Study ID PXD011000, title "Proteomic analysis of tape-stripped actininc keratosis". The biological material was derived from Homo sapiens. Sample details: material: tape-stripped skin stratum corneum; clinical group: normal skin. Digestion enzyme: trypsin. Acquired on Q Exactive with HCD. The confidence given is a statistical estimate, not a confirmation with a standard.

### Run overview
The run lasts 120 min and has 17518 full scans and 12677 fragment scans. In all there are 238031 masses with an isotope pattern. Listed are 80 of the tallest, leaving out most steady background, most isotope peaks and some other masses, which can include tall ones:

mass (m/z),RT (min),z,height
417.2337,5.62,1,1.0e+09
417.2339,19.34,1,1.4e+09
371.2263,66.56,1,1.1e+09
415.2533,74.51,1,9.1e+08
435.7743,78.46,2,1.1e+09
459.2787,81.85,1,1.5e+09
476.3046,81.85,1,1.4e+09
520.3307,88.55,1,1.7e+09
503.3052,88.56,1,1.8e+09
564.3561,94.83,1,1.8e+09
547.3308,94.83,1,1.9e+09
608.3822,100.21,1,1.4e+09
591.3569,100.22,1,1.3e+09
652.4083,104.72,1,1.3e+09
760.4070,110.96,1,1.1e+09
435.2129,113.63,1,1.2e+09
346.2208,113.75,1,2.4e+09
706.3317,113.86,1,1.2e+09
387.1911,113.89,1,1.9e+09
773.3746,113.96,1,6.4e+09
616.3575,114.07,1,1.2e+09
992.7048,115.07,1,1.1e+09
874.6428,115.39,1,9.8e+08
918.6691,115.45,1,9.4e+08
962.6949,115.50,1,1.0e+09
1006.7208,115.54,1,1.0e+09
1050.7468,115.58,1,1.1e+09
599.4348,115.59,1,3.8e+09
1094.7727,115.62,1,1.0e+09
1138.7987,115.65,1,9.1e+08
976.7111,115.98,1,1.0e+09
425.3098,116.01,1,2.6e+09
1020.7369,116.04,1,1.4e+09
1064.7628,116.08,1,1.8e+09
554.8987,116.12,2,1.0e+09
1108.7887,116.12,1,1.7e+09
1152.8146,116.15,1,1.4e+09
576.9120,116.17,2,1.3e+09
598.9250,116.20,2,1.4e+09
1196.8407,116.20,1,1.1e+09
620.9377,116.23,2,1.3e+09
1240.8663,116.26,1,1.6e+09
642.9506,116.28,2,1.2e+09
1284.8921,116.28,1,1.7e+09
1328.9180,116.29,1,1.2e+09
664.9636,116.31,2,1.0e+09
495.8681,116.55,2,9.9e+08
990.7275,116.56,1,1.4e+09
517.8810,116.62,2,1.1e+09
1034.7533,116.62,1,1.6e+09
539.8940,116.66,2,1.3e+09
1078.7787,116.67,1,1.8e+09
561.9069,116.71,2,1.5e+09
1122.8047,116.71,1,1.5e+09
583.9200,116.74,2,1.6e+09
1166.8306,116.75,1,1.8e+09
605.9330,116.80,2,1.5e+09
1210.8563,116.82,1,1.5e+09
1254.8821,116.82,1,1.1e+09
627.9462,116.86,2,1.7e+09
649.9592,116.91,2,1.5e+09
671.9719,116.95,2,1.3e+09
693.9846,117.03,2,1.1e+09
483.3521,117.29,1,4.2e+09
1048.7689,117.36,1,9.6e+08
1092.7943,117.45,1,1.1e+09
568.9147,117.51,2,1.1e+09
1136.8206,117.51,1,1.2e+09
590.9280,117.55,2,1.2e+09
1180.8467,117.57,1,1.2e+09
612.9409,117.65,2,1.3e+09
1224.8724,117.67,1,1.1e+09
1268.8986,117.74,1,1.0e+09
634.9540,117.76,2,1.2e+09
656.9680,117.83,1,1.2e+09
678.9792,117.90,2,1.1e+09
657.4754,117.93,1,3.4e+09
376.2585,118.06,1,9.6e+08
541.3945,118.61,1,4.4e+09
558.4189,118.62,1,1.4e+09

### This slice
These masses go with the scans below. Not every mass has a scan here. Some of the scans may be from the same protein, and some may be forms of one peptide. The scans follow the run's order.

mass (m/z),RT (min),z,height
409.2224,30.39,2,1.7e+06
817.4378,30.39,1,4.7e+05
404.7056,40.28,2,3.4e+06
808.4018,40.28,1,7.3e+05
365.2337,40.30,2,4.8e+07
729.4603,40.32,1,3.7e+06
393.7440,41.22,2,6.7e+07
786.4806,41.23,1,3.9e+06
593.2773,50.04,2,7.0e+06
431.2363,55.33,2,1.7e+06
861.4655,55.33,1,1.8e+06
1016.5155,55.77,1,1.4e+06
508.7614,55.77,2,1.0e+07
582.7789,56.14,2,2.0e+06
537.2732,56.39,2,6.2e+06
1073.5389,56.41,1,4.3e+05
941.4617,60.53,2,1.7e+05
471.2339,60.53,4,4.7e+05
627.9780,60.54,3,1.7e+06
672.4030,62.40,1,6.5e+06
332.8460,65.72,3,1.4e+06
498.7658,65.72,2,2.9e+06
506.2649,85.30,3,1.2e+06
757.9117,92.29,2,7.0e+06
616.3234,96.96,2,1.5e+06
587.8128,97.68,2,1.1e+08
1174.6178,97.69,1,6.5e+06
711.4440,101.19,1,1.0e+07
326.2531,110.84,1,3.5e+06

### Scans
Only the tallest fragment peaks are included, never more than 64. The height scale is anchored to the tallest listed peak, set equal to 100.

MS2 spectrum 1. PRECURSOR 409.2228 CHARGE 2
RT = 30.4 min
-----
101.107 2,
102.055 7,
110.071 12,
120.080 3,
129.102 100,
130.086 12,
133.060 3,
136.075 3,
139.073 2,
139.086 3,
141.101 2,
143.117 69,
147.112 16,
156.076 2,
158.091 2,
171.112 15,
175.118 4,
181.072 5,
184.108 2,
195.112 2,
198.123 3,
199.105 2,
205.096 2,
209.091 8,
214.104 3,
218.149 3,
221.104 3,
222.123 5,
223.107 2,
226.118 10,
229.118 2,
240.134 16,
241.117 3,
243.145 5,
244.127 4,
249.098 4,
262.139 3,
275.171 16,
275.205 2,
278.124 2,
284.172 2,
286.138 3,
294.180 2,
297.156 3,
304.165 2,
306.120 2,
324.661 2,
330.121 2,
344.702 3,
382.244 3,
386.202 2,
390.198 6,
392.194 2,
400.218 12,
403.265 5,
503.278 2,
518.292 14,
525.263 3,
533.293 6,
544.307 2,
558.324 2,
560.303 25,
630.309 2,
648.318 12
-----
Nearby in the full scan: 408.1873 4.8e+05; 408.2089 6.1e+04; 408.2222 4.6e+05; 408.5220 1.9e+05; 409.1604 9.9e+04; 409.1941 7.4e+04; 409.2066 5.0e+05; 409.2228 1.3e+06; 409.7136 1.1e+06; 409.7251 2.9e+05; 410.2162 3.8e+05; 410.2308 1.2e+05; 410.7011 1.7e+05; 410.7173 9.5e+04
First choice: EKGLDGAK (prob. 99%)
Source protein: Dermcidin (DCD, P81605)
Fragment ions:
-----
101.107 2 [imm. K],
102.055 7 [a1],
110.071 12 [unassigned],
120.080 3 [unassigned],
129.102 100 [y1-H2O],
130.086 12 [y1-NH3],
133.060 3 [unassigned],
136.075 3 [unassigned],
139.073 2 [unassigned],
139.086 3 [unassigned],
141.101 2 [unassigned],
143.117 69 [unassigned],
147.112 16 [y1],
156.076 2 [unassigned],
158.091 2 [unassigned],
171.112 15 [unassigned],
175.118 4 [unassigned],
181.072 5 [unassigned],
184.108 2 [unassigned],
195.112 2 [unassigned],
198.123 3 [unassigned],
199.105 2 [unassigned],
205.096 2 [unassigned],
209.091 8 [unassigned],
214.104 3 [unassigned],
218.149 3 [y2],
221.104 3 [unassigned],
222.123 5 [unassigned],
223.107 2 [unassigned],
226.118 10 [unassigned],
229.118 2 [unassigned],
240.134 16 [b2-H2O],
241.117 3 [b2-NH3],
243.145 5 [unassigned],
244.127 4 [unassigned],
249.098 4 [unassigned],
262.139 3 [unassigned],
275.171 16 [y3],
275.205 2 [unassigned],
278.124 2 [unassigned],
284.172 2 [unassigned],
286.138 3 [internal-GLD],
294.180 2 [unassigned],
297.156 3 [b3-H2O],
304.165 2 [unassigned],
306.120 2 [unassigned],
324.661 2 [unassigned],
330.121 2 [unassigned],
344.702 3 [y7^2+],
382.244 3 [unassigned],
386.202 2 [unassigned],
390.198 6 [y4],
392.194 2 [unassigned],
400.218 12 [p-H2O^2+],
403.265 5 [unassigned],
503.278 2 [y5],
518.292 14 [unassigned],
525.263 3 [b5-H2O],
533.293 6 [unassigned],
544.307 2 [unassigned],
558.324 2 [unassigned],
560.303 25 [y6],
630.309 2 [unassigned],
648.318 12 [unassigned]
-----

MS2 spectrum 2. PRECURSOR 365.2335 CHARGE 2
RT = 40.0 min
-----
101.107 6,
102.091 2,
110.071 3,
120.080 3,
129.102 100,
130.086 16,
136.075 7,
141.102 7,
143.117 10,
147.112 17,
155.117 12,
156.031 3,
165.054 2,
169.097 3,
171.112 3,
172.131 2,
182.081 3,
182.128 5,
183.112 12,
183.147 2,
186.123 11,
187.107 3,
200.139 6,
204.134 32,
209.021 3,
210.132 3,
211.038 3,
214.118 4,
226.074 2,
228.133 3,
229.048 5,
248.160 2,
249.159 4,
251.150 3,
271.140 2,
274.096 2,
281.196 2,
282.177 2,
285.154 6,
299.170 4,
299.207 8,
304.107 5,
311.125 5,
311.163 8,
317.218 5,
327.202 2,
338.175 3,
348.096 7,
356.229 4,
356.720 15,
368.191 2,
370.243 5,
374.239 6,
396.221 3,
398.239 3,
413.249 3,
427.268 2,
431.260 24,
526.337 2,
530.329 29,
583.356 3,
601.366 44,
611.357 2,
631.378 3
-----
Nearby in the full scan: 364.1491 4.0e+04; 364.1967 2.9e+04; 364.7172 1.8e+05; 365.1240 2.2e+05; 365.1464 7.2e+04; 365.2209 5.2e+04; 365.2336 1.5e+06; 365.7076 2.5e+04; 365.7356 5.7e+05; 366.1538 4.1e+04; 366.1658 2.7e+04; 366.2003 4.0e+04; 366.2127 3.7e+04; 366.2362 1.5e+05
First choice: KAVGGLGK (prob. 99%)
Source protein: Dermcidin (DCD, P81605)
Fragment ions:
-----
101.107 6 [a1],
102.091 2 [unassigned],
110.071 3 [unassigned],
120.080 3 [unassigned],
129.102 100 [y1-H2O],
130.086 16 [y1-NH3],
136.075 7 [unassigned],
141.102 7 [unassigned],
143.117 10 [internal-AV-CO],
147.112 17 [y1],
155.117 12 [unassigned],
156.031 3 [unassigned],
165.054 2 [unassigned],
169.097 3 [unassigned],
171.112 3 [internal-AV],
172.131 2 [unassigned],
182.081 3 [unassigned],
182.128 5 [b2-H2O],
183.112 12 [b2-NH3],
183.147 2 [unassigned],
186.123 11 [y2-H2O],
187.107 3 [y2-NH3],
200.139 6 [b2],
204.134 32 [y2],
209.021 3 [unassigned],
210.132 3 [unassigned],
211.038 3 [unassigned],
214.118 4 [internal-VGG],
226.074 2 [unassigned],
228.133 3 [internal-AVG],
229.048 5 [unassigned],
248.160 2 [unassigned],
249.159 4 [unassigned],
251.150 3 [unassigned],
271.140 2 [unassigned],
274.096 2 [unassigned],
281.196 2 [b3-H2O],
282.177 2 [b3-NH3],
285.154 6 [internal-AVGG],
299.170 4 [unassigned],
299.207 8 [b3],
304.107 5 [unassigned],
311.125 5 [unassigned],
311.163 8 [unassigned],
317.218 5 [y3],
327.202 2 [internal-VGGL],
338.175 3 [unassigned],
348.096 7 [unassigned],
356.229 4 [b4],
356.720 15 [p-NH3^2+],
368.191 2 [unassigned],
370.243 5 [unassigned],
374.239 6 [y4],
396.221 3 [b5-NH3],
398.239 3 [unassigned],
413.249 3 [b5],
427.268 2 [unassigned],
431.260 24 [y5],
526.337 2 [b6],
530.329 29 [y6],
583.356 3 [b7],
601.366 44 [y7],
611.357 2 [unassigned],
631.378 3 [unassigned]
-----

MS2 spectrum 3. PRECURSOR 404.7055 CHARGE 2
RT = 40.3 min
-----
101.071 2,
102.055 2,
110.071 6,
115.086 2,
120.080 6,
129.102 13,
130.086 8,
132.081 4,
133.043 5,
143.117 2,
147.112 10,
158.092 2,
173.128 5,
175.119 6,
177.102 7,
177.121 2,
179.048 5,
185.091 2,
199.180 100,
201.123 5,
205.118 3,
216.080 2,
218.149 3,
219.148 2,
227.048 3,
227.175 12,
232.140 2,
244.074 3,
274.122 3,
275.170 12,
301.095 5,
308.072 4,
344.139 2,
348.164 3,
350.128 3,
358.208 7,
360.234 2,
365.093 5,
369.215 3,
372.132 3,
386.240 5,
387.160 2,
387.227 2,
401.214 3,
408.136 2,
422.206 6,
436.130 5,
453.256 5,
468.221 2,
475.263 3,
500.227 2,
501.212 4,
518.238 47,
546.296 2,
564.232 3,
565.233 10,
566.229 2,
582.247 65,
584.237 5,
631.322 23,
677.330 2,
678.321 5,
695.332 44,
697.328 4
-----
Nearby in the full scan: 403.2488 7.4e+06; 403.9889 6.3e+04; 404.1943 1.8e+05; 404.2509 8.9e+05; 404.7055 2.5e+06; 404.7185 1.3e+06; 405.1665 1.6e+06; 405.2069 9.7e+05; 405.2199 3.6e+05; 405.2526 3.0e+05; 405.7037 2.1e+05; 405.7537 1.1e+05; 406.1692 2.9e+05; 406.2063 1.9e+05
First choice: IIC[+57.0215]M[+15.9949]GAK (prob. 99%)
Source protein: Gamma-glutamylcyclotransferase (GGCT, O75223)
Fragment ions:
-----
101.071 2 [unassigned],
102.055 2 [unassigned],
110.071 6 [unassigned],
115.086 2 [unassigned],
120.080 6 [unassigned],
129.102 13 [y1-H2O],
130.086 8 [y1-NH3],
132.081 4 [unassigned],
133.043 5 [imm. C(cam)],
143.117 2 [unassigned],
147.112 10 [y1],
158.092 2 [unassigned],
173.128 5 [unassigned],
175.119 6 [unassigned],
177.102 7 [unassigned],
177.121 2 [unassigned],
179.048 5 [unassigned],
185.091 2 [unassigned],
199.180 100 [a2],
201.123 5 [y2-NH3],
205.118 3 [unassigned],
216.080 2 [unassigned],
218.149 3 [y2],
219.148 2 [unassigned],
227.048 3 [unassigned],
227.175 12 [b2],
232.140 2 [unassigned],
244.074 3 [unassigned],
274.122 3 [internal-IC[+57.0215]],
275.170 12 [y3],
301.095 5 [unassigned],
308.072 4 [internal-C[+57.0215]M[+15.9949]],
344.139 2 [unassigned],
348.164 3 [y6^2+],
350.128 3 [unassigned],
358.208 7 [y4-CH4SO],
360.234 2 [unassigned],
365.093 5 [internal-C[+57.0215]M[+15.9949]G],
369.215 3 [unassigned],
372.132 3 [unassigned],
386.240 5 [unassigned],
387.160 2 [unassigned],
387.227 2 [unassigned],
401.214 3 [unassigned],
408.136 2 [unassigned],
422.206 6 [y4],
436.130 5 [internal-C[+57.0215]M[+15.9949]GA],
453.256 5 [unassigned],
468.221 2 [unassigned],
475.263 3 [unassigned],
500.227 2 [unassigned],
501.212 4 [unassigned],
518.238 47 [y5-CH4SO],
546.296 2 [unassigned],
564.232 3 [unassigned],
565.233 10 [unassigned],
566.229 2 [unassigned],
582.247 65 [unassigned],
584.237 5 [unassigned],
631.322 23 [y6-CH4SO],
677.330 2 [unassigned],
678.321 5 [unassigned],
695.332 44 [unassigned],
697.328 4 [unassigned]
-----

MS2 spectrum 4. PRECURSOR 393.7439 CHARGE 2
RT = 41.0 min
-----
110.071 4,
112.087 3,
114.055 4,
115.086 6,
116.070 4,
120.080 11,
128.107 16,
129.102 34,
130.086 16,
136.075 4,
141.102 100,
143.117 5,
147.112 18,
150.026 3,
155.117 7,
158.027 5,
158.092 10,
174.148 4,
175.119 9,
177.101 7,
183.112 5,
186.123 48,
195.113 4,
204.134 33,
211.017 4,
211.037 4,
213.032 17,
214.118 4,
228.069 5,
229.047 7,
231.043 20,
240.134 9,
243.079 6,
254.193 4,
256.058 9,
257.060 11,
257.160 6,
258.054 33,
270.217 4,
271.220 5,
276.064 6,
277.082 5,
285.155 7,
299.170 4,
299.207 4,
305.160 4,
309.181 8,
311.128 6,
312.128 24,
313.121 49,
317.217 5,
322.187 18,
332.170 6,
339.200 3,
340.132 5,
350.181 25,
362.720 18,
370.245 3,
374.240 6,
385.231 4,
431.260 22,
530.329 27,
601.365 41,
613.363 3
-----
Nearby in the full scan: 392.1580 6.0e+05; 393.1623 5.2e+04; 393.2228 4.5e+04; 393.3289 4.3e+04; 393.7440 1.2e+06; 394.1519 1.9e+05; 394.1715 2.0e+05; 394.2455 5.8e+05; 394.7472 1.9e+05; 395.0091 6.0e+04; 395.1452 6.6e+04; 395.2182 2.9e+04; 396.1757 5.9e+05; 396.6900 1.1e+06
Compared with scan 2, the neutral mass is about 57.02 Da heavier. The peaks in common include that scan's y1, y2, y3, y4, y5, y6 and y7. Moved by the same mass: scan 2's b2 to 257.16.
First choice: [+57.0215]-KAVGGLGK (prob. 90%)
Source protein: Dermcidin (DCD, P81605)
Fragment ions:
-----
110.071 4 [unassigned],
112.087 3 [unassigned],
114.055 4 [unassigned],
115.086 6 [unassigned],
116.070 4 [unassigned],
120.080 11 [unassigned],
128.107 16 [unassigned],
129.102 34 [y1-H2O],
130.086 16 [y1-NH3],
136.075 4 [unassigned],
141.102 100 [unassigned],
143.117 5 [unassigned],
147.112 18 [y1],
150.026 3 [unassigned],
155.117 7 [unassigned],
158.027 5 [unassigned],
158.092 10 [unassigned],
174.148 4 [unassigned],
175.119 9 [unassigned],
177.101 7 [unassigned],
183.112 5 [unassigned],
186.123 48 [b1],
195.113 4 [unassigned],
204.134 33 [y2],
211.017 4 [unassigned],
211.037 4 [unassigned],
213.032 17 [unassigned],
214.118 4 [internal-VGG],
228.069 5 [unassigned],
229.047 7 [unassigned],
231.043 20 [unassigned],
240.134 9 [b2-NH3],
243.079 6 [unassigned],
254.193 4 [unassigned],
256.058 9 [unassigned],
257.060 11 [unassigned],
257.160 6 [b2],
258.054 33 [unassigned],
270.217 4 [unassigned],
271.220 5 [unassigned],
276.064 6 [unassigned],
277.082 5 [unassigned],
285.155 7 [internal-AVGG],
299.170 4 [unassigned],
299.207 4 [y3-H2O],
305.160 4 [unassigned],
309.181 8 [unassigned],
311.128 6 [unassigned],
312.128 24 [unassigned],
313.121 49 [unassigned],
317.217 5 [y3],
322.187 18 [unassigned],
332.170 6 [unassigned],
339.200 3 [b3-NH3],
340.132 5 [unassigned],
350.181 25 [unassigned],
362.720 18 [unassigned],
370.245 3 [unassigned],
374.240 6 [y4],
385.231 4 [p-NH3^2+],
431.260 22 [y5],
530.329 27 [y6],
601.365 41 [y7],
613.363 3 [unassigned]
-----

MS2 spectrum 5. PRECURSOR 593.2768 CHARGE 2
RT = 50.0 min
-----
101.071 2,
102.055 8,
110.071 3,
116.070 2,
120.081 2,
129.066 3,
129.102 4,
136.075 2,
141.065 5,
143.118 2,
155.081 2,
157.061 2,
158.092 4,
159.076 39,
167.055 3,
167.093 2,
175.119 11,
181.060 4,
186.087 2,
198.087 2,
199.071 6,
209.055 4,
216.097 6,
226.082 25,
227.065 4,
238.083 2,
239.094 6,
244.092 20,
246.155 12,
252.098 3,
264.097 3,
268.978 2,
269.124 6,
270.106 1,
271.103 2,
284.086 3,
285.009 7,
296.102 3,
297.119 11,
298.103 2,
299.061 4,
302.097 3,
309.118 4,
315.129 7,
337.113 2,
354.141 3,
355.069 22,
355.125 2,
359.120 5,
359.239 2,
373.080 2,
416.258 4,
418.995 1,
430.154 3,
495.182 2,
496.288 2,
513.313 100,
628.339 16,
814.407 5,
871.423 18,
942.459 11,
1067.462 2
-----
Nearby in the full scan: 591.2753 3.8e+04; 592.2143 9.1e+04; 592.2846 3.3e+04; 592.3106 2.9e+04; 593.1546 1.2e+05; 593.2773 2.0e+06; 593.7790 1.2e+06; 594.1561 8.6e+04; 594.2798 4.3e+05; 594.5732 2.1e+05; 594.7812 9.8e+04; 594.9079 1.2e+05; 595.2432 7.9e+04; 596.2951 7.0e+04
First choice: ENAGE[+57.0215]DPGLAR (prob. 75%)
Source protein: Dermcidin (DCD, P81605), if the peptide is right
Fragment ions:
-----
101.071 2 [internal-AG-CO],
102.055 8 [a1],
110.071 3 [unassigned],
116.070 2 [unassigned],
120.081 2 [unassigned],
129.066 3 [internal-AG],
129.102 4 [unassigned],
136.075 2 [unassigned],
141.065 5 [unassigned],
143.118 2 [unassigned],
155.081 2 [internal-PG],
157.061 2 [unassigned],
158.092 4 [y1-NH3],
159.076 39 [unassigned],
167.055 3 [unassigned],
167.093 2 [unassigned],
175.119 11 [y1],
181.060 4 [unassigned],
186.087 2 [internal-NA],
198.087 2 [unassigned],
199.071 6 [unassigned],
209.055 4 [unassigned],
216.097 6 [a2],
226.082 25 [b2-H2O],
227.065 4 [b2-NH3],
238.083 2 [unassigned],
239.094 6 [unassigned],
244.092 20 [b2],
246.155 12 [y2],
252.098 3 [unassigned],
264.097 3 [unassigned],
268.978 2 [unassigned],
269.124 6 [unassigned],
270.106 1 [internal-DPG],
271.103 2 [unassigned],
284.086 3 [internal-E[+57.0215]D-H2O],
285.009 7 [unassigned],
296.102 3 [unassigned],
297.119 11 [b3-H2O],
298.103 2 [b3-NH3],
299.061 4 [unassigned],
302.097 3 [internal-E[+57.0215]D],
309.118 4 [unassigned],
315.129 7 [b3],
337.113 2 [unassigned],
354.141 3 [b4-H2O],
355.069 22 [unassigned],
355.125 2 [b4-NH3],
359.120 5 [internal-GE[+57.0215]D],
359.239 2 [y3],
373.080 2 [unassigned],
416.258 4 [y4],
418.995 1 [unassigned],
430.154 3 [internal-AGE[+57.0215]D],
495.182 2 [unassigned],
496.288 2 [y5-NH3],
513.313 100 [y5],
628.339 16 [y6],
814.407 5 [y7],
871.423 18 [y8],
942.459 11 [y9],
1067.462 2 [unassigned]
-----

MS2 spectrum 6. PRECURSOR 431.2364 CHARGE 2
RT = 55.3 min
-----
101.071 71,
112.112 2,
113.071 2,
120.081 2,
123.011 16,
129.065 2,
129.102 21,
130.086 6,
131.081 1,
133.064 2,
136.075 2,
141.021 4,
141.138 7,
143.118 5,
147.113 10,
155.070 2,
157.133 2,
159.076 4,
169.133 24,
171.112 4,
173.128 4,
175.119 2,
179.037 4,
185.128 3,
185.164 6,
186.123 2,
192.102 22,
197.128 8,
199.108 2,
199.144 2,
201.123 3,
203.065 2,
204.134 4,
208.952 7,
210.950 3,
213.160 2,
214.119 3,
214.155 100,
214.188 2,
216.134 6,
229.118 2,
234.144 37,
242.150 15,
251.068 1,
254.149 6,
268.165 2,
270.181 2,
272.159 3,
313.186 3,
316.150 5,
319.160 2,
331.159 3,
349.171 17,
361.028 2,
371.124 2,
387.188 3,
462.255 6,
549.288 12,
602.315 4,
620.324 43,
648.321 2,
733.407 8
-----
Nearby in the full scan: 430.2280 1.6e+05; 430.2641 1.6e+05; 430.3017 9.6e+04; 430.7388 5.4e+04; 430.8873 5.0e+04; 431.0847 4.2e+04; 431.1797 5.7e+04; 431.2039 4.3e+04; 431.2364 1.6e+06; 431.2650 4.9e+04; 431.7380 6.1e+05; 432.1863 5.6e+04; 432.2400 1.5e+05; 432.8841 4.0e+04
First choice: [+57.0215]-ALASIDSK (prob. 85%)
Source protein: Vinculin (VCL, P18206)
Fragment ions:
-----
101.071 71 [a1],
112.112 2 [unassigned],
113.071 2 [unassigned],
120.081 2 [unassigned],
123.011 16 [unassigned],
129.065 2 [b1],
129.102 21 [y1-H2O],
130.086 6 [y1-NH3],
131.081 1 [internal-AS-CO],
133.064 2 [unassigned],
136.075 2 [unassigned],
141.021 4 [unassigned],
141.138 7 [unassigned],
143.118 5 [unassigned],
147.113 10 [y1],
155.070 2 [unassigned],
157.133 2 [internal-LA-CO],
159.076 4 [internal-AS],
169.133 24 [unassigned],
171.112 4 [unassigned],
173.128 4 [internal-SI-CO],
175.119 2 [unassigned],
179.037 4 [unassigned],
185.128 3 [internal-LA],
185.164 6 [unassigned],
186.123 2 [unassigned],
192.102 22 [unassigned],
197.128 8 [unassigned],
199.108 2 [unassigned],
199.144 2 [unassigned],
201.123 3 [internal-SI],
203.065 2 [internal-DS],
204.134 4 [unassigned],
208.952 7 [unassigned],
210.950 3 [unassigned],
213.160 2 [unassigned],
214.119 3 [unassigned],
214.155 100 [a2],
214.188 2 [unassigned],
216.134 6 [y2-H2O],
229.118 2 [internal-ID],
234.144 37 [y2],
242.150 15 [b2],
251.068 1 [unassigned],
254.149 6 [internal-LAS-H2O],
268.165 2 [unassigned],
270.181 2 [unassigned],
272.159 3 [internal-LAS],
313.186 3 [b3],
316.150 5 [internal-SID],
319.160 2 [unassigned],
331.159 3 [y3-H2O],
349.171 17 [y3],
361.028 2 [unassigned],
371.124 2 [unassigned],
387.188 3 [internal-ASID],
462.255 6 [y4],
549.288 12 [y5],
602.315 4 [y6-H2O],
620.324 43 [y6],
648.321 2 [unassigned],
733.407 8 [y7]
-----

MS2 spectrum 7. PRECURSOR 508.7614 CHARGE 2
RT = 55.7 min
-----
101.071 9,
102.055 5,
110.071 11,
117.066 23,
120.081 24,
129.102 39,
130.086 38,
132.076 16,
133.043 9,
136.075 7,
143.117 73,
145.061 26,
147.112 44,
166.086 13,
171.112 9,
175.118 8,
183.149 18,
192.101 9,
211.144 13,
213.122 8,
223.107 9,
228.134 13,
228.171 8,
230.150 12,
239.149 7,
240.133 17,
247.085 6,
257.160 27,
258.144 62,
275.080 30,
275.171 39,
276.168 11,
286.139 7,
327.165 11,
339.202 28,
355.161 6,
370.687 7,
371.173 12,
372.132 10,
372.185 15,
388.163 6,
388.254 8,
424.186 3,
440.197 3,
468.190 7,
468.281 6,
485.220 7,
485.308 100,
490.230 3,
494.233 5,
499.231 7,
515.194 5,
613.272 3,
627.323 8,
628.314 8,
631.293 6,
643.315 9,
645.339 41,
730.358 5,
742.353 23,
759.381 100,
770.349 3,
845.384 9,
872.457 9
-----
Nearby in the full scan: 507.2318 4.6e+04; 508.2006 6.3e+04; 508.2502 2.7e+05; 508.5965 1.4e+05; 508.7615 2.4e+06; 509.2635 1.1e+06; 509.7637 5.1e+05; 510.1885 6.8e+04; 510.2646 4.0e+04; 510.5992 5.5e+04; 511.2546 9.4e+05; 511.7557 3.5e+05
First choice: SGINC[+57.0215]PIQK (prob. 99%)
Source protein: NPC intracellular cholesterol transporter 2 (NPC2, P61916)
Fragment ions:
-----
101.071 9 [imm. Q],
102.055 5 [unassigned],
110.071 11 [unassigned],
117.066 23 [a2],
120.081 24 [unassigned],
129.102 39 [y1-H2O],
130.086 38 [y1-NH3],
132.076 16 [unassigned],
133.043 9 [imm. C(cam)],
136.075 7 [unassigned],
143.117 73 [internal-GI-CO],
145.061 26 [b2],
147.112 44 [y1],
166.086 13 [unassigned],
171.112 9 [internal-GI],
175.118 8 [unassigned],
183.149 18 [internal-PI-CO],
192.101 9 [unassigned],
211.144 13 [internal-PI],
213.122 8 [unassigned],
223.107 9 [unassigned],
228.134 13 [internal-IN],
228.171 8 [unassigned],
230.150 12 [a3],
239.149 7 [unassigned],
240.133 17 [b3-H2O],
247.085 6 [internal-NC[+57.0215]-CO],
257.160 27 [y2-H2O],
258.144 62 [b3],
275.080 30 [internal-NC[+57.0215]],
275.171 39 [y2],
276.168 11 [unassigned],
286.139 7 [unassigned],
327.165 11 [unassigned],
339.202 28 [internal-PIQ],
355.161 6 [b4-NH3],
370.687 7 [unassigned],
371.173 12 [internal-C[+57.0215]PI],
372.132 10 [internal-NC[+57.0215]P],
372.185 15 [b4],
388.163 6 [internal-INC[+57.0215]],
388.254 8 [y3],
424.186 3 [unassigned],
440.197 3 [unassigned],
468.190 7 [unassigned],
468.281 6 [y4-NH3],
485.220 7 [internal-INC[+57.0215]P],
485.308 100 [y4],
490.230 3 [unassigned],
494.233 5 [unassigned],
499.231 7 [internal-C[+57.0215]PIQ],
515.194 5 [b5-NH3],
613.272 3 [unassigned],
627.323 8 [unassigned],
628.314 8 [y5-NH3],
631.293 6 [unassigned],
643.315 9 [unassigned],
645.339 41 [y5],
730.358 5 [unassigned],
742.353 23 [b7],
759.381 100 [y6],
770.349 3 [unassigned],
845.384 9 [unassigned],
872.457 9 [y7]
-----

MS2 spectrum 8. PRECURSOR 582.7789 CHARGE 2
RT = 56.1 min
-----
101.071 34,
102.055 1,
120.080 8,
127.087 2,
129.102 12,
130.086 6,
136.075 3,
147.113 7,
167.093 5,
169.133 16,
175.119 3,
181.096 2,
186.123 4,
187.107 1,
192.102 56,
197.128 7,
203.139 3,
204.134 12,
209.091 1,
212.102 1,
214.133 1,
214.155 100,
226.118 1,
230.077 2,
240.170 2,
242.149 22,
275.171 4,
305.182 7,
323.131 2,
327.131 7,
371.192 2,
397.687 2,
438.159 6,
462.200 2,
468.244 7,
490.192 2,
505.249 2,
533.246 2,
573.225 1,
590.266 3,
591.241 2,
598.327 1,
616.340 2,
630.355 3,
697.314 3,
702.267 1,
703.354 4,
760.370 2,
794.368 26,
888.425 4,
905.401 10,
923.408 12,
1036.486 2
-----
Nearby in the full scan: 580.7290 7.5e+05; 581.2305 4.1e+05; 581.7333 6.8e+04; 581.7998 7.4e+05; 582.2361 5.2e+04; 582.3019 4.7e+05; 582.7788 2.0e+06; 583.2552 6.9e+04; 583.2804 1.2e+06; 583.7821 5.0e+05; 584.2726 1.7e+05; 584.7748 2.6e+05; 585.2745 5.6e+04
First choice: [+57.0215]-AIEPNDYTGK (prob. 85%)
Source protein: Gamma-glutamylcyclotransferase (GGCT, O75223)
Fragment ions:
-----
101.071 34 [a1],
102.055 1 [imm. E],
120.080 8 [unassigned],
127.087 2 [unassigned],
129.102 12 [y1-H2O],
130.086 6 [y1-NH3],
136.075 3 [imm. Y],
147.113 7 [y1],
167.093 5 [unassigned],
169.133 16 [unassigned],
175.119 3 [unassigned],
181.096 2 [unassigned],
186.123 4 [y2-H2O],
187.107 1 [y2-NH3],
192.102 56 [unassigned],
197.128 7 [unassigned],
203.139 3 [unassigned],
204.134 12 [y2],
209.091 1 [unassigned],
212.102 1 [internal-PN],
214.133 1 [unassigned],
214.155 100 [a2],
226.118 1 [unassigned],
230.077 2 [internal-ND],
240.170 2 [unassigned],
242.149 22 [b2],
275.171 4 [unassigned],
305.182 7 [y3],
323.131 2 [unassigned],
327.131 7 [internal-PND],
371.192 2 [b3],
397.687 2 [y7^2+],
438.159 6 [unassigned],
462.200 2 [unassigned],
468.244 7 [b4],
490.192 2 [internal-PNDY],
505.249 2 [unassigned],
533.246 2 [unassigned],
573.225 1 [unassigned],
590.266 3 [unassigned],
591.241 2 [internal-PNDYT],
598.327 1 [unassigned],
616.340 2 [unassigned],
630.355 3 [unassigned],
697.314 3 [b6],
702.267 1 [unassigned],
703.354 4 [unassigned],
760.370 2 [unassigned],
794.368 26 [y7],
888.425 4 [unassigned],
905.401 10 [y8-H2O],
923.408 12 [y8],
1036.486 2 [y9]
-----

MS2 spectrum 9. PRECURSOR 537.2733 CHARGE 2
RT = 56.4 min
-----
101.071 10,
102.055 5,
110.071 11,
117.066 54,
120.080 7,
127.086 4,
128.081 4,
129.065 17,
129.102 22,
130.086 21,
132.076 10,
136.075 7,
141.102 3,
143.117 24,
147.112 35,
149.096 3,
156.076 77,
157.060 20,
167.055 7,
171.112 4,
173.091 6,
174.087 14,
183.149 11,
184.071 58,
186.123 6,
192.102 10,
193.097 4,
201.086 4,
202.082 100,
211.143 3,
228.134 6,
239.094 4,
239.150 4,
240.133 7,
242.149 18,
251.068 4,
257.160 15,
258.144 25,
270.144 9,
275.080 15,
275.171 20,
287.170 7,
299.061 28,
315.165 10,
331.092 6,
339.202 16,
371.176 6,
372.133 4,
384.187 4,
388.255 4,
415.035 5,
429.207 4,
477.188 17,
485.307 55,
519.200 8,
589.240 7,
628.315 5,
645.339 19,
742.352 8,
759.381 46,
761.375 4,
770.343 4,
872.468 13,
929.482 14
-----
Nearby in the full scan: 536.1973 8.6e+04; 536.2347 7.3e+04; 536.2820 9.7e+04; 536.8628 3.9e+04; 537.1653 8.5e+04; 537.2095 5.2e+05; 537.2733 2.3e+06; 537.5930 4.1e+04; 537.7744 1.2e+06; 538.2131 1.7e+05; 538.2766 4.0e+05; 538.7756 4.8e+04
Against scan 7, the neutral mass is about 57.02 Da heavier. The peaks in common include that scan's y1, y2, y3, y4, y5, y6 and y7. Moved by the same mass: that scan's b2 to 202.08, b3 to 315.17, b4 to 429.21.
First choice: [+57.0215]-SGINC[+57.0215]PIQK (prob. 90%)
Source protein: NPC intracellular cholesterol transporter 2 (NPC2, P61916)
Fragment ions:
-----
101.071 10 [imm. Q],
102.055 5 [unassigned],
110.071 11 [unassigned],
117.066 54 [a1],
120.080 7 [unassigned],
127.086 4 [unassigned],
128.081 4 [unassigned],
129.065 17 [unassigned],
129.102 22 [y1-H2O],
130.086 21 [y1-NH3],
132.076 10 [unassigned],
136.075 7 [unassigned],
141.102 3 [unassigned],
143.117 24 [internal-GI-CO],
147.112 35 [y1],
149.096 3 [unassigned],
156.076 77 [unassigned],
157.060 20 [unassigned],
167.055 7 [unassigned],
171.112 4 [internal-GI],
173.091 6 [unassigned],
174.087 14 [a2],
183.149 11 [internal-PI-CO],
184.071 58 [b2-H2O],
186.123 6 [unassigned],
192.102 10 [unassigned],
193.097 4 [unassigned],
201.086 4 [unassigned],
202.082 100 [b2],
211.143 3 [internal-PI],
228.134 6 [internal-IN],
239.094 4 [unassigned],
239.150 4 [unassigned],
240.133 7 [unassigned],
242.149 18 [internal-IQ],
251.068 4 [unassigned],
257.160 15 [y2-H2O],
258.144 25 [y2-NH3],
270.144 9 [unassigned],
275.080 15 [internal-NC[+57.0215]],
275.171 20 [y2],
287.170 7 [a3],
299.061 28 [unassigned],
315.165 10 [b3],
331.092 6 [unassigned],
339.202 16 [internal-PIQ],
371.176 6 [internal-C[+57.0215]PI],
372.133 4 [internal-NC[+57.0215]P],
384.187 4 [unassigned],
388.255 4 [y3],
415.035 5 [unassigned],
429.207 4 [b4],
477.188 17 [unassigned],
485.307 55 [y4],
519.200 8 [unassigned],
589.240 7 [b5],
628.315 5 [y5-NH3],
645.339 19 [y5],
742.352 8 [y6-NH3],
759.381 46 [y6],
761.375 4 [unassigned],
770.343 4 [unassigned],
872.468 13 [y7],
929.482 14 [y8]
-----

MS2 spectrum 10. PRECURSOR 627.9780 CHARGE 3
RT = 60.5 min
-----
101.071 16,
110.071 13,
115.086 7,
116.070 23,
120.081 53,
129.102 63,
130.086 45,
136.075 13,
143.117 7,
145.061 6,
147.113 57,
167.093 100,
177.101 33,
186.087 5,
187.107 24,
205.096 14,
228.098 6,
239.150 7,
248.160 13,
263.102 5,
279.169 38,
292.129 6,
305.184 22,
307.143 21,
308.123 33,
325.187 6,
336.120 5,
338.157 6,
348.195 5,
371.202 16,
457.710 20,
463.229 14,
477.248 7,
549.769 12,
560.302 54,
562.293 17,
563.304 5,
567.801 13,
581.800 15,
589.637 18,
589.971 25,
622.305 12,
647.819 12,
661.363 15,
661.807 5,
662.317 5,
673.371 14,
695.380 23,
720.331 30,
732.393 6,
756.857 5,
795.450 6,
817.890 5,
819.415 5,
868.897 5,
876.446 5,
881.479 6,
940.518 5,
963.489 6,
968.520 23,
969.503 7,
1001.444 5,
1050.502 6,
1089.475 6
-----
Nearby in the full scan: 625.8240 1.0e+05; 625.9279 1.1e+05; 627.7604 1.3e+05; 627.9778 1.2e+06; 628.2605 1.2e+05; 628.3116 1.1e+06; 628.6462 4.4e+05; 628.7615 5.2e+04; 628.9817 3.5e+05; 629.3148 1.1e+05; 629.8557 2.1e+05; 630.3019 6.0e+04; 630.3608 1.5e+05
First choice: DVRPINVSSH[+57.0215]C[+57.0215]PSAGTK (prob. 90%)
Source protein: Kallikrein-5 (KLK5, Q9Y337)
Fragment ions:
-----
101.071 16 [unassigned],
110.071 13 [imm. H],
115.086 7 [unassigned],
116.070 23 [y2-NH3^2+],
120.081 53 [unassigned],
129.102 63 [y1-H2O],
130.086 45 [y1-NH3],
136.075 13 [unassigned],
143.117 7 [unassigned],
145.061 6 [unassigned],
147.113 57 [y1],
167.093 100 [unassigned],
177.101 33 [b3-H2O^2+],
186.087 5 [unassigned],
187.107 24 [a2],
205.096 14 [unassigned],
228.098 6 [unassigned],
239.150 7 [unassigned],
248.160 13 [y2],
263.102 5 [unassigned],
279.169 38 [unassigned],
292.129 6 [unassigned],
305.184 22 [y3],
307.143 21 [unassigned],
308.123 33 [unassigned],
325.187 6 [internal-PIN],
336.120 5 [unassigned],
338.157 6 [unassigned],
348.195 5 [b6^2+],
371.202 16 [b3],
457.710 20 [y8^2+],
463.229 14 [unassigned],
477.248 7 [unassigned],
549.769 12 [unassigned],
560.302 54 [y6],
562.293 17 [unassigned],
563.304 5 [unassigned],
567.801 13 [unassigned],
581.800 15 [b10^2+],
589.637 18 [y16^3+],
589.971 25 [y16^3+ M+1],
622.305 12 [p-NH3^3+],
647.819 12 [unassigned],
661.363 15 [unassigned],
661.807 5 [b11^2+],
662.317 5 [unassigned],
673.371 14 [unassigned],
695.380 23 [b6],
720.331 30 [y7],
732.393 6 [unassigned],
756.857 5 [unassigned],
795.450 6 [unassigned],
817.890 5 [b15^2+],
819.415 5 [unassigned],
868.897 5 [unassigned],
876.446 5 [unassigned],
881.479 6 [b8],
940.518 5 [a9],
963.489 6 [unassigned],
968.520 23 [b9],
969.503 7 [unassigned],
1001.444 5 [y9],
1050.502 6 [unassigned],
1089.475 6 [unassigned]
-----

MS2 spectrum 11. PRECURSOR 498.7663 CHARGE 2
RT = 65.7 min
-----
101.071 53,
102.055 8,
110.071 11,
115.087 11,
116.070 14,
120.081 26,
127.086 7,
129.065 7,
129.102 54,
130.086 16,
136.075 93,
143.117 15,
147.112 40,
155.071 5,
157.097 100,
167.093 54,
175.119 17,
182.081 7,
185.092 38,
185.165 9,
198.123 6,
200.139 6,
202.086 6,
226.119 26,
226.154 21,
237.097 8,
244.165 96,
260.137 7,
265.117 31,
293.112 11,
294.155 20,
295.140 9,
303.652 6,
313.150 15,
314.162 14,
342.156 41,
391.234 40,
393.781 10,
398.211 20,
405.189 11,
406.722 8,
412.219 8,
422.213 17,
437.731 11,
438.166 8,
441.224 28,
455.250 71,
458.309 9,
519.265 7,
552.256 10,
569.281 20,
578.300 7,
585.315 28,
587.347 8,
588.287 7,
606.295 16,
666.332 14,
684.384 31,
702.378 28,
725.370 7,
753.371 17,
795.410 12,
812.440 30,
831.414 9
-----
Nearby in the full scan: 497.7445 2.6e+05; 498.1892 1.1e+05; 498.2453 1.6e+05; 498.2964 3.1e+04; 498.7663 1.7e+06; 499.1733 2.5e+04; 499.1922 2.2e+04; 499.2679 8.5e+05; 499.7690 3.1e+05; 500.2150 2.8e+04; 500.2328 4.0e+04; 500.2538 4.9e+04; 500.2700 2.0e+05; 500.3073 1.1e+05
First choice: SPQVH[+57.0215]FPK (prob. 90%)
Source protein: Kallikrein-5 (KLK5, Q9Y337)
Fragment ions:
-----
101.071 53 [imm. Q],
102.055 8 [unassigned],
110.071 11 [imm. H],
115.087 11 [unassigned],
116.070 14 [unassigned],
120.081 26 [imm. F],
127.086 7 [unassigned],
129.065 7 [unassigned],
129.102 54 [y1-H2O],
130.086 16 [y1-NH3],
136.075 93 [unassigned],
143.117 15 [unassigned],
147.112 40 [y1],
155.071 5 [unassigned],
157.097 100 [a2],
167.093 54 [unassigned],
175.119 17 [unassigned],
182.081 7 [unassigned],
185.092 38 [b2],
185.165 9 [unassigned],
198.123 6 [internal-PQ-CO],
200.139 6 [unassigned],
202.086 6 [unassigned],
226.119 26 [internal-PQ],
226.154 21 [y2-H2O],
237.097 8 [unassigned],
244.165 96 [y2],
260.137 7 [unassigned],
265.117 31 [unassigned],
293.112 11 [unassigned],
294.155 20 [internal-VH[+57.0215]],
295.140 9 [b3-H2O],
303.652 6 [b5^2+],
313.150 15 [b3],
314.162 14 [internal-H[+57.0215]F-CO],
342.156 41 [internal-H[+57.0215]F],
391.234 40 [y3],
393.781 10 [unassigned],
398.211 20 [y6-NH3^2+],
405.189 11 [unassigned],
406.722 8 [y6^2+],
412.219 8 [b4],
422.213 17 [internal-QVH[+57.0215]],
437.731 11 [unassigned],
438.166 8 [unassigned],
441.224 28 [internal-VH[+57.0215]F],
455.250 71 [y7^2+],
458.309 9 [unassigned],
519.265 7 [internal-PQVH[+57.0215]],
552.256 10 [unassigned],
569.281 20 [internal-QVH[+57.0215]F],
578.300 7 [a5],
585.315 28 [y4],
587.347 8 [unassigned],
588.287 7 [b5-H2O],
606.295 16 [b5],
666.332 14 [internal-PQVH[+57.0215]F],
684.384 31 [y5],
702.378 28 [unassigned],
725.370 7 [a6],
753.371 17 [b6],
795.410 12 [y6-NH3],
812.440 30 [y6],
831.414 9 [unassigned]
-----

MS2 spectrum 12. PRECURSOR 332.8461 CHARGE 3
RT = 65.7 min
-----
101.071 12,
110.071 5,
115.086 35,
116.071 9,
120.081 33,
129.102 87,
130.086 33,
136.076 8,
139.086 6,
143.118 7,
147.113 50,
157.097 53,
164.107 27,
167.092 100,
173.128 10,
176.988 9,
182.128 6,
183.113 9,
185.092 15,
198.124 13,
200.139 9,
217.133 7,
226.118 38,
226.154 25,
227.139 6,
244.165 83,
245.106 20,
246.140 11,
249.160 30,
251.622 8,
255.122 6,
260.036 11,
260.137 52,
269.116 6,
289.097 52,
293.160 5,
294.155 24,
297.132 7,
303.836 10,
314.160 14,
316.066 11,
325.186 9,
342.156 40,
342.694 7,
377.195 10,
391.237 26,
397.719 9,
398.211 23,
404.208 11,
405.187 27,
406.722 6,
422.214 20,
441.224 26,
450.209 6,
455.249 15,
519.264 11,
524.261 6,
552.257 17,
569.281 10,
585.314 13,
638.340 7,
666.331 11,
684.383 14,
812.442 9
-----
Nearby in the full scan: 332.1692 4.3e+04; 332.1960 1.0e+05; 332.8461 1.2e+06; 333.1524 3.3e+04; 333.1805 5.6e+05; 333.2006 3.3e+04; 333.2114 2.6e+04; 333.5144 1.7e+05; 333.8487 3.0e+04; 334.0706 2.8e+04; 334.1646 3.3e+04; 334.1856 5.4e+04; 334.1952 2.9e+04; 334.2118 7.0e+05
Same neutral mass as scan 11, at another charge and at about the same time. Recurring here: that scan's y1, y2, y3, y4, y5, y6, y6^2+ and y7^2+.
First choice: SPQVH[+57.0215]FPK (prob. 90%)
Source protein: Kallikrein-5 (KLK5, Q9Y337)
Fragment ions:
-----
101.071 12 [imm. Q],
110.071 5 [imm. H],
115.086 35 [unassigned],
116.071 9 [unassigned],
120.081 33 [imm. F],
129.102 87 [y1-H2O],
130.086 33 [y1-NH3],
136.076 8 [unassigned],
139.086 6 [unassigned],
143.118 7 [unassigned],
147.113 50 [y1],
157.097 53 [a2],
164.107 27 [unassigned],
167.092 100 [unassigned],
173.128 10 [unassigned],
176.988 9 [unassigned],
182.128 6 [unassigned],
183.113 9 [unassigned],
185.092 15 [b2],
198.124 13 [unassigned],
200.139 9 [unassigned],
217.133 7 [unassigned],
226.118 38 [unassigned],
226.154 25 [y2-H2O],
227.139 6 [y2-NH3],
244.165 83 [y2],
245.106 20 [unassigned],
246.140 11 [unassigned],
249.160 30 [unassigned],
251.622 8 [unassigned],
255.122 6 [unassigned],
260.036 11 [unassigned],
260.137 52 [unassigned],
269.116 6 [unassigned],
289.097 52 [unassigned],
293.160 5 [y4^2+],
294.155 24 [unassigned],
297.132 7 [unassigned],
303.836 10 [y7^3+],
314.160 14 [unassigned],
316.066 11 [unassigned],
325.186 9 [internal-PQV],
342.156 40 [unassigned],
342.694 7 [y5^2+],
377.195 10 [unassigned],
391.237 26 [y3],
397.719 9 [unassigned],
398.211 23 [y6-NH3^2+],
404.208 11 [unassigned],
405.187 27 [unassigned],
406.722 6 [y6^2+],
422.214 20 [internal-QVH[+57.0215]],
441.224 26 [internal-VH[+57.0215]F],
450.209 6 [unassigned],
455.249 15 [y7^2+],
519.264 11 [internal-PQVH[+57.0215]],
524.261 6 [unassigned],
552.257 17 [unassigned],
569.281 10 [internal-QVH[+57.0215]F],
585.314 13 [y4],
638.340 7 [unassigned],
666.331 11 [internal-PQVH[+57.0215]F],
684.383 14 [y5],
812.442 9 [y6]
-----

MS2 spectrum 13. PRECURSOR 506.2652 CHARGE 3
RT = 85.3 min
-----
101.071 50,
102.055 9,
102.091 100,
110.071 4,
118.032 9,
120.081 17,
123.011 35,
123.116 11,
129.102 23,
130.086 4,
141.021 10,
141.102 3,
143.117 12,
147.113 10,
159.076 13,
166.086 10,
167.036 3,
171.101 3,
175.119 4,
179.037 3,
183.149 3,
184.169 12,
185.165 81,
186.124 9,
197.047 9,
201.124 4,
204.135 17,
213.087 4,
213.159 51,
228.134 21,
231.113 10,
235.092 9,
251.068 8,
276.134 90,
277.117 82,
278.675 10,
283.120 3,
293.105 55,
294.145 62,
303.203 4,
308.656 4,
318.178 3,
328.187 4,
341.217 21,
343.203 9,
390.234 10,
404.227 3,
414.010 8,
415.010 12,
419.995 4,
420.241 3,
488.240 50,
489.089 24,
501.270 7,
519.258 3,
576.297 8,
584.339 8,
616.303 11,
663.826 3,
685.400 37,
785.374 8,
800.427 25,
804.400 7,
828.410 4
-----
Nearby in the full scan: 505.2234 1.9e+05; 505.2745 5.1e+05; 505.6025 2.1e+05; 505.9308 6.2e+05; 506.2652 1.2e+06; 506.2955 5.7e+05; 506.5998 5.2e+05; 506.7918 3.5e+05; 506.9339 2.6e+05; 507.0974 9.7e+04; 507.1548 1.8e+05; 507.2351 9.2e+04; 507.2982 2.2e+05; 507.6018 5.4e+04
First choice: LGKDAVEDLE[+57.0215]SVGK (prob. 40%)
Source protein: Dermcidin (DCD, P81605), if the peptide is right
Fragment ions:
-----
101.071 50 [unassigned],
102.055 9 [imm. E],
102.091 100 [unassigned],
110.071 4 [unassigned],
118.032 9 [unassigned],
120.081 17 [unassigned],
123.011 35 [unassigned],
123.116 11 [unassigned],
129.102 23 [y1-H2O],
130.086 4 [y1-NH3],
141.021 10 [unassigned],
141.102 3 [b3-H2O^2+],
143.117 12 [a2],
147.113 10 [y1],
159.076 13 [unassigned],
166.086 10 [unassigned],
167.036 3 [unassigned],
171.101 3 [unassigned],
175.119 4 [unassigned],
179.037 3 [unassigned],
183.149 3 [unassigned],
184.169 12 [unassigned],
185.165 81 [unassigned],
186.124 9 [y2-H2O],
197.047 9 [unassigned],
201.124 4 [unassigned],
204.135 17 [y2],
213.087 4 [unassigned],
213.159 51 [unassigned],
228.134 21 [unassigned],
231.113 10 [unassigned],
235.092 9 [unassigned],
251.068 8 [unassigned],
276.134 90 [unassigned],
277.117 82 [unassigned],
278.675 10 [unassigned],
283.120 3 [unassigned],
293.105 55 [unassigned],
294.145 62 [unassigned],
303.203 4 [y3],
308.656 4 [unassigned],
318.178 3 [unassigned],
328.187 4 [unassigned],
341.217 21 [unassigned],
343.203 9 [unassigned],
390.234 10 [y4],
404.227 3 [unassigned],
414.010 8 [unassigned],
415.010 12 [unassigned],
419.995 4 [unassigned],
420.241 3 [unassigned],
488.240 50 [unassigned],
489.089 24 [unassigned],
501.270 7 [unassigned],
519.258 3 [unassigned],
576.297 8 [y5],
584.339 8 [b6],
616.303 11 [unassigned],
663.826 3 [unassigned],
685.400 37 [unassigned],
785.374 8 [unassigned],
800.427 25 [unassigned],
804.400 7 [y7],
828.410 4 [b8]
-----

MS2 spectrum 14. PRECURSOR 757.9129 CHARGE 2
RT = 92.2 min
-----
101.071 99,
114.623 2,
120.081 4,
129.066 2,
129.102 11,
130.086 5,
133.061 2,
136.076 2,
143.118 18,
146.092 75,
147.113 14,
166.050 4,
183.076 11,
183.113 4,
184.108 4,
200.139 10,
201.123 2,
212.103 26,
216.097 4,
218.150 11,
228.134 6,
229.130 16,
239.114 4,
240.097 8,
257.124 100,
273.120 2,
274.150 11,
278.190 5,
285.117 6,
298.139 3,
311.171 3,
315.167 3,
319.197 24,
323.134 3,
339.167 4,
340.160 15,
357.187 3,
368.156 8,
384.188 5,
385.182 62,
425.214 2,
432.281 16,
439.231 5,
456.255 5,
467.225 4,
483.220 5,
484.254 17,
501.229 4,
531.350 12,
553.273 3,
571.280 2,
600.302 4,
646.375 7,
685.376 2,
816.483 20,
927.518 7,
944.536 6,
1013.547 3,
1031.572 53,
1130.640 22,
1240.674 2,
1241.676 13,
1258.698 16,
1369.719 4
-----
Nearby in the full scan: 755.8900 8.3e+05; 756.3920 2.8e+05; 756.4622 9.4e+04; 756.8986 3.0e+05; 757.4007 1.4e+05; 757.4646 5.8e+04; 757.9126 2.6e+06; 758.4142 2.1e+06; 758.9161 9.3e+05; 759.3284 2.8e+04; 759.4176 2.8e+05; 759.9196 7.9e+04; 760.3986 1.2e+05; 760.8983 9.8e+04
First choice: [+57.0215]-AQQVSQGLDVLTAK (prob. 65%)
Source protein: Vinculin (VCL, P18206), if the peptide is right
Fragment ions:
-----
101.071 99 [a1],
114.623 2 [unassigned],
120.081 4 [unassigned],
129.066 2 [b1],
129.102 11 [y1-H2O],
130.086 5 [y1-NH3],
133.061 2 [unassigned],
136.076 2 [unassigned],
143.118 18 [unassigned],
146.092 75 [unassigned],
147.113 14 [y1],
166.050 4 [unassigned],
183.076 11 [unassigned],
183.113 4 [unassigned],
184.108 4 [unassigned],
200.139 10 [y2-H2O],
201.123 2 [y2-NH3],
212.103 26 [unassigned],
216.097 4 [internal-SQ],
218.150 11 [y2],
228.134 6 [internal-QV],
229.130 16 [a2],
239.114 4 [b2-H2O],
240.097 8 [b2-NH3],
257.124 100 [b2],
273.120 2 [internal-SQG],
274.150 11 [unassigned],
278.190 5 [unassigned],
285.117 6 [unassigned],
298.139 3 [unassigned],
311.171 3 [unassigned],
315.167 3 [internal-QVS],
319.197 24 [y3],
323.134 3 [unassigned],
339.167 4 [unassigned],
340.160 15 [unassigned],
357.187 3 [a3],
368.156 8 [b3-NH3],
384.188 5 [unassigned],
385.182 62 [b3],
425.214 2 [unassigned],
432.281 16 [y4],
439.231 5 [unassigned],
456.255 5 [a4],
467.225 4 [b4-NH3],
483.220 5 [unassigned],
484.254 17 [b4],
501.229 4 [unassigned],
531.350 12 [y5],
553.273 3 [b5-H2O],
571.280 2 [b5],
600.302 4 [unassigned],
646.375 7 [y6],
685.376 2 [unassigned],
816.483 20 [y8],
927.518 7 [y9-NH3],
944.536 6 [y9],
1013.547 3 [unassigned],
1031.572 53 [y10],
1130.640 22 [y11],
1240.674 2 [unassigned],
1241.676 13 [y12-NH3],
1258.698 16 [y12],
1369.719 4 [y13-NH3]
-----

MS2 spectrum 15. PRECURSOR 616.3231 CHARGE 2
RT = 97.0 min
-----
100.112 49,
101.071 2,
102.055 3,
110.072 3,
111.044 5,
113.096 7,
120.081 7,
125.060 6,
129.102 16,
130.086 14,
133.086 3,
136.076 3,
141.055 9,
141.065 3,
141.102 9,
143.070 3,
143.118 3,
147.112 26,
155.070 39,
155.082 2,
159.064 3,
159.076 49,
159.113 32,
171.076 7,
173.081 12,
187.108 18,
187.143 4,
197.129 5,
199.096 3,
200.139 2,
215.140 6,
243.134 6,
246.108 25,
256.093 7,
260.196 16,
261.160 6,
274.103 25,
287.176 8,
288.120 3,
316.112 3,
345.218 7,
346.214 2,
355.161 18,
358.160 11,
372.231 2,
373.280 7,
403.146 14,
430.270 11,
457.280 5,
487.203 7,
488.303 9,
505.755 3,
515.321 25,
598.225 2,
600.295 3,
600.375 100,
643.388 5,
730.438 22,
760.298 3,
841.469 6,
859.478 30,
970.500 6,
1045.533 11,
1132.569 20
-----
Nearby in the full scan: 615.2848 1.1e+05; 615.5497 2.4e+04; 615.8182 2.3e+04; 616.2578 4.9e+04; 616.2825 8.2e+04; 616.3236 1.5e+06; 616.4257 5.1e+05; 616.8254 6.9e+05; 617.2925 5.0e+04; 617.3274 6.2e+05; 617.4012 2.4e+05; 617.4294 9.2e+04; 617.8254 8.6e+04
First choice: VSE[+57.0215]EIEDIIK (prob. 90%)
Source protein: Gamma-glutamylcyclotransferase (GGCT, O75223)
Fragment ions:
-----
100.112 49 [unassigned],
101.071 2 [unassigned],
102.055 3 [imm. E],
110.072 3 [unassigned],
111.044 5 [unassigned],
113.096 7 [unassigned],
120.081 7 [unassigned],
125.060 6 [unassigned],
129.102 16 [y1-H2O],
130.086 14 [y1-NH3],
133.086 3 [unassigned],
136.076 3 [unassigned],
141.055 9 [unassigned],
141.065 3 [unassigned],
141.102 9 [unassigned],
143.070 3 [unassigned],
143.118 3 [unassigned],
147.112 26 [y1],
155.070 39 [unassigned],
155.082 2 [unassigned],
159.064 3 [unassigned],
159.076 49 [unassigned],
159.113 32 [a2],
171.076 7 [unassigned],
173.081 12 [unassigned],
187.108 18 [b2],
187.143 4 [unassigned],
197.129 5 [unassigned],
199.096 3 [unassigned],
200.139 2 [unassigned],
215.140 6 [unassigned],
243.134 6 [unassigned],
246.108 25 [unassigned],
256.093 7 [unassigned],
260.196 16 [y2],
261.160 6 [unassigned],
274.103 25 [unassigned],
287.176 8 [unassigned],
288.120 3 [unassigned],
316.112 3 [unassigned],
345.218 7 [unassigned],
346.214 2 [unassigned],
355.161 18 [b3-H2O],
358.160 11 [internal-IED],
372.231 2 [unassigned],
373.280 7 [y3],
403.146 14 [internal-SE[+57.0215]E],
430.270 11 [unassigned],
457.280 5 [unassigned],
487.203 7 [internal-EIED],
488.303 9 [y4],
505.755 3 [unassigned],
515.321 25 [unassigned],
598.225 2 [unassigned],
600.295 3 [unassigned],
600.375 100 [unassigned],
643.388 5 [unassigned],
730.438 22 [y6],
760.298 3 [unassigned],
841.469 6 [y7-H2O],
859.478 30 [y7],
970.500 6 [unassigned],
1045.533 11 [y8],
1132.569 20 [y9]
-----

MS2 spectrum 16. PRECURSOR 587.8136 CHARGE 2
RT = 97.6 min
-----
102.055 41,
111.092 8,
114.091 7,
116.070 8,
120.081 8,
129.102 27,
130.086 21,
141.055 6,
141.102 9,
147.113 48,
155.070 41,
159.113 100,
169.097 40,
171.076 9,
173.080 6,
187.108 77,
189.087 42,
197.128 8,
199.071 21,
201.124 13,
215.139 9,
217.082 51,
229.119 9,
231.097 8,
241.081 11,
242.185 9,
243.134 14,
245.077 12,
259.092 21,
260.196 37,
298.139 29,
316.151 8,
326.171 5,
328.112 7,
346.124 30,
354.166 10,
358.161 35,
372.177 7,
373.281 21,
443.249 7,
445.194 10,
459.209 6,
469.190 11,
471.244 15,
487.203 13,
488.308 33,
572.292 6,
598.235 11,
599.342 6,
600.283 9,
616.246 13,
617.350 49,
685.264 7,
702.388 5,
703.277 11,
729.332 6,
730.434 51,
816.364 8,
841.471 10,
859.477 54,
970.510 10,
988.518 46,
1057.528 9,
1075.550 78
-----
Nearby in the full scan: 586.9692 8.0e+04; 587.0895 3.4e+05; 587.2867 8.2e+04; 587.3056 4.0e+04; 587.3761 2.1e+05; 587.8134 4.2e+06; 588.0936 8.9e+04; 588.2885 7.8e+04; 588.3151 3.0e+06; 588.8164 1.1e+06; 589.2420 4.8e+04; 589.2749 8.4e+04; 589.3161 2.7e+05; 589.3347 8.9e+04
Compared with scan 15, this peptide measures about 57.02 Da lighter. The peaks in common include that scan's b2, y1, y2, y3, y4, y6 and y7. Shifted by that mass: scan 15's y8 to 988.52, y9 to 1075.55.
First choice: VSEEIEDIIK (prob. 99%)
Source protein: Gamma-glutamylcyclotransferase (GGCT, O75223)
Fragment ions:
-----
102.055 41 [imm. E],
111.092 8 [unassigned],
114.091 7 [unassigned],
116.070 8 [unassigned],
120.081 8 [unassigned],
129.102 27 [y1-H2O],
130.086 21 [y1-NH3],
141.055 6 [unassigned],
141.102 9 [unassigned],
147.113 48 [y1],
155.070 41 [unassigned],
159.113 100 [a2],
169.097 40 [b2-H2O],
171.076 9 [unassigned],
173.080 6 [unassigned],
187.108 77 [b2],
189.087 42 [internal-SE-CO],
197.128 8 [unassigned],
199.071 21 [internal-SE-H2O],
201.124 13 [internal-DI-CO],
215.139 9 [internal-EI-CO],
217.082 51 [internal-SE],
229.119 9 [internal-DI],
231.097 8 [internal-EE-CO],
241.081 11 [internal-EE-H2O],
242.185 9 [y2-H2O],
243.134 14 [internal-EI],
245.077 12 [internal-ED],
259.092 21 [internal-EE],
260.196 37 [y2],
298.139 29 [b3-H2O],
316.151 8 [b3],
326.171 5 [unassigned],
328.112 7 [internal-SEE-H2O],
346.124 30 [internal-SEE],
354.166 10 [internal-EEI-H2O],
358.161 35 [internal-IED],
372.177 7 [internal-EEI],
373.281 21 [y3],
443.249 7 [unassigned],
445.194 10 [b4],
459.209 6 [internal-SEEI],
469.190 11 [unassigned],
471.244 15 [internal-IEDI],
487.203 13 [internal-EIED],
488.308 33 [y4],
572.292 6 [unassigned],
598.235 11 [unassigned],
599.342 6 [y5-H2O],
600.283 9 [unassigned],
616.246 13 [unassigned],
617.350 49 [y5],
685.264 7 [unassigned],
702.388 5 [unassigned],
703.277 11 [unassigned],
729.332 6 [unassigned],
730.434 51 [y6],
816.364 8 [unassigned],
841.471 10 [y7-H2O],
859.477 54 [y7],
970.510 10 [y8-H2O],
988.518 46 [y8],
1057.528 9 [unassigned],
1075.550 78 [y9]
-----

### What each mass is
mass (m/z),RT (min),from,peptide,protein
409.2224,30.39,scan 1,EKGLDGAK,DCD
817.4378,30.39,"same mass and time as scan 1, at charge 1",EKGLDGAK,DCD
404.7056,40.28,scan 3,IIC[+57.0215]M[+15.9949]GAK,GGCT
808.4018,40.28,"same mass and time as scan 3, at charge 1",IIC[+57.0215]M[+15.9949]GAK,GGCT
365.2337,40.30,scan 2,KAVGGLGK,DCD
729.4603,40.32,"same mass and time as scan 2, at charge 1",KAVGGLGK,DCD
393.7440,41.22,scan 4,[+57.0215]-KAVGGLGK,DCD
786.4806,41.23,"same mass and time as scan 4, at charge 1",[+57.0215]-KAVGGLGK,DCD
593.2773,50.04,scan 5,ENAGE[+57.0215]DPGLAR (uncertain),"DCD, if the peptide is right"
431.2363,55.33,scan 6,[+57.0215]-ALASIDSK,VCL
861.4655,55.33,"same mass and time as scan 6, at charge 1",[+57.0215]-ALASIDSK,VCL
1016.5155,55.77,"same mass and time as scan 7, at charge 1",SGINC[+57.0215]PIQK,NPC2
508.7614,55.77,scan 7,SGINC[+57.0215]PIQK,NPC2
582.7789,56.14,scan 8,[+57.0215]-AIEPNDYTGK,GGCT
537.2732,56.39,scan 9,[+57.0215]-SGINC[+57.0215]PIQK,NPC2
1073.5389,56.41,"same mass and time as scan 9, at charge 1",[+57.0215]-SGINC[+57.0215]PIQK,NPC2
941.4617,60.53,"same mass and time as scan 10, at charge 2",DVRPINVSSH[+57.0215]C[+57.0215]PSAGTK,KLK5
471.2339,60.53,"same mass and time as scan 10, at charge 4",DVRPINVSSH[+57.0215]C[+57.0215]PSAGTK,KLK5
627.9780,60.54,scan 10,DVRPINVSSH[+57.0215]C[+57.0215]PSAGTK,KLK5
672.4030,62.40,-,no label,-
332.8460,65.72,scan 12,SPQVH[+57.0215]FPK,KLK5
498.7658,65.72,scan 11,SPQVH[+57.0215]FPK,KLK5
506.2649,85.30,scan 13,LGKDAVEDLE[+57.0215]SVGK (only a guess),"DCD, if the peptide is right"
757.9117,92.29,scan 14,[+57.0215]-AQQVSQGLDVLTAK (uncertain),"VCL, if the peptide is right"
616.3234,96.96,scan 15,VSE[+57.0215]EIEDIIK,GGCT
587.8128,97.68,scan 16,VSEEIEDIIK,GGCT
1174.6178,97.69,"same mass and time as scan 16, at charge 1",VSEEIEDIIK,GGCT
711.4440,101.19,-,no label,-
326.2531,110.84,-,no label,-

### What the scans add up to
- Scans 1, 2 and 4: 2 peptides of Dermcidin (DCD, P81605). These scans cover residues 67-82 of its 110 residues. Scans 5 and 13 may belong here too.
- Scans 3, 8, 15 and 16: 3 peptides of Gamma-glutamylcyclotransferase (GGCT, O75223). These scans cover residues 142-148 and 162-181 of its 188 residues.
- Scans 10, 11 and 12: 2 peptides of Kallikrein-5 (KLK5, Q9Y337). These scans cover residues 168-184 and 195-202 of its 293 residues.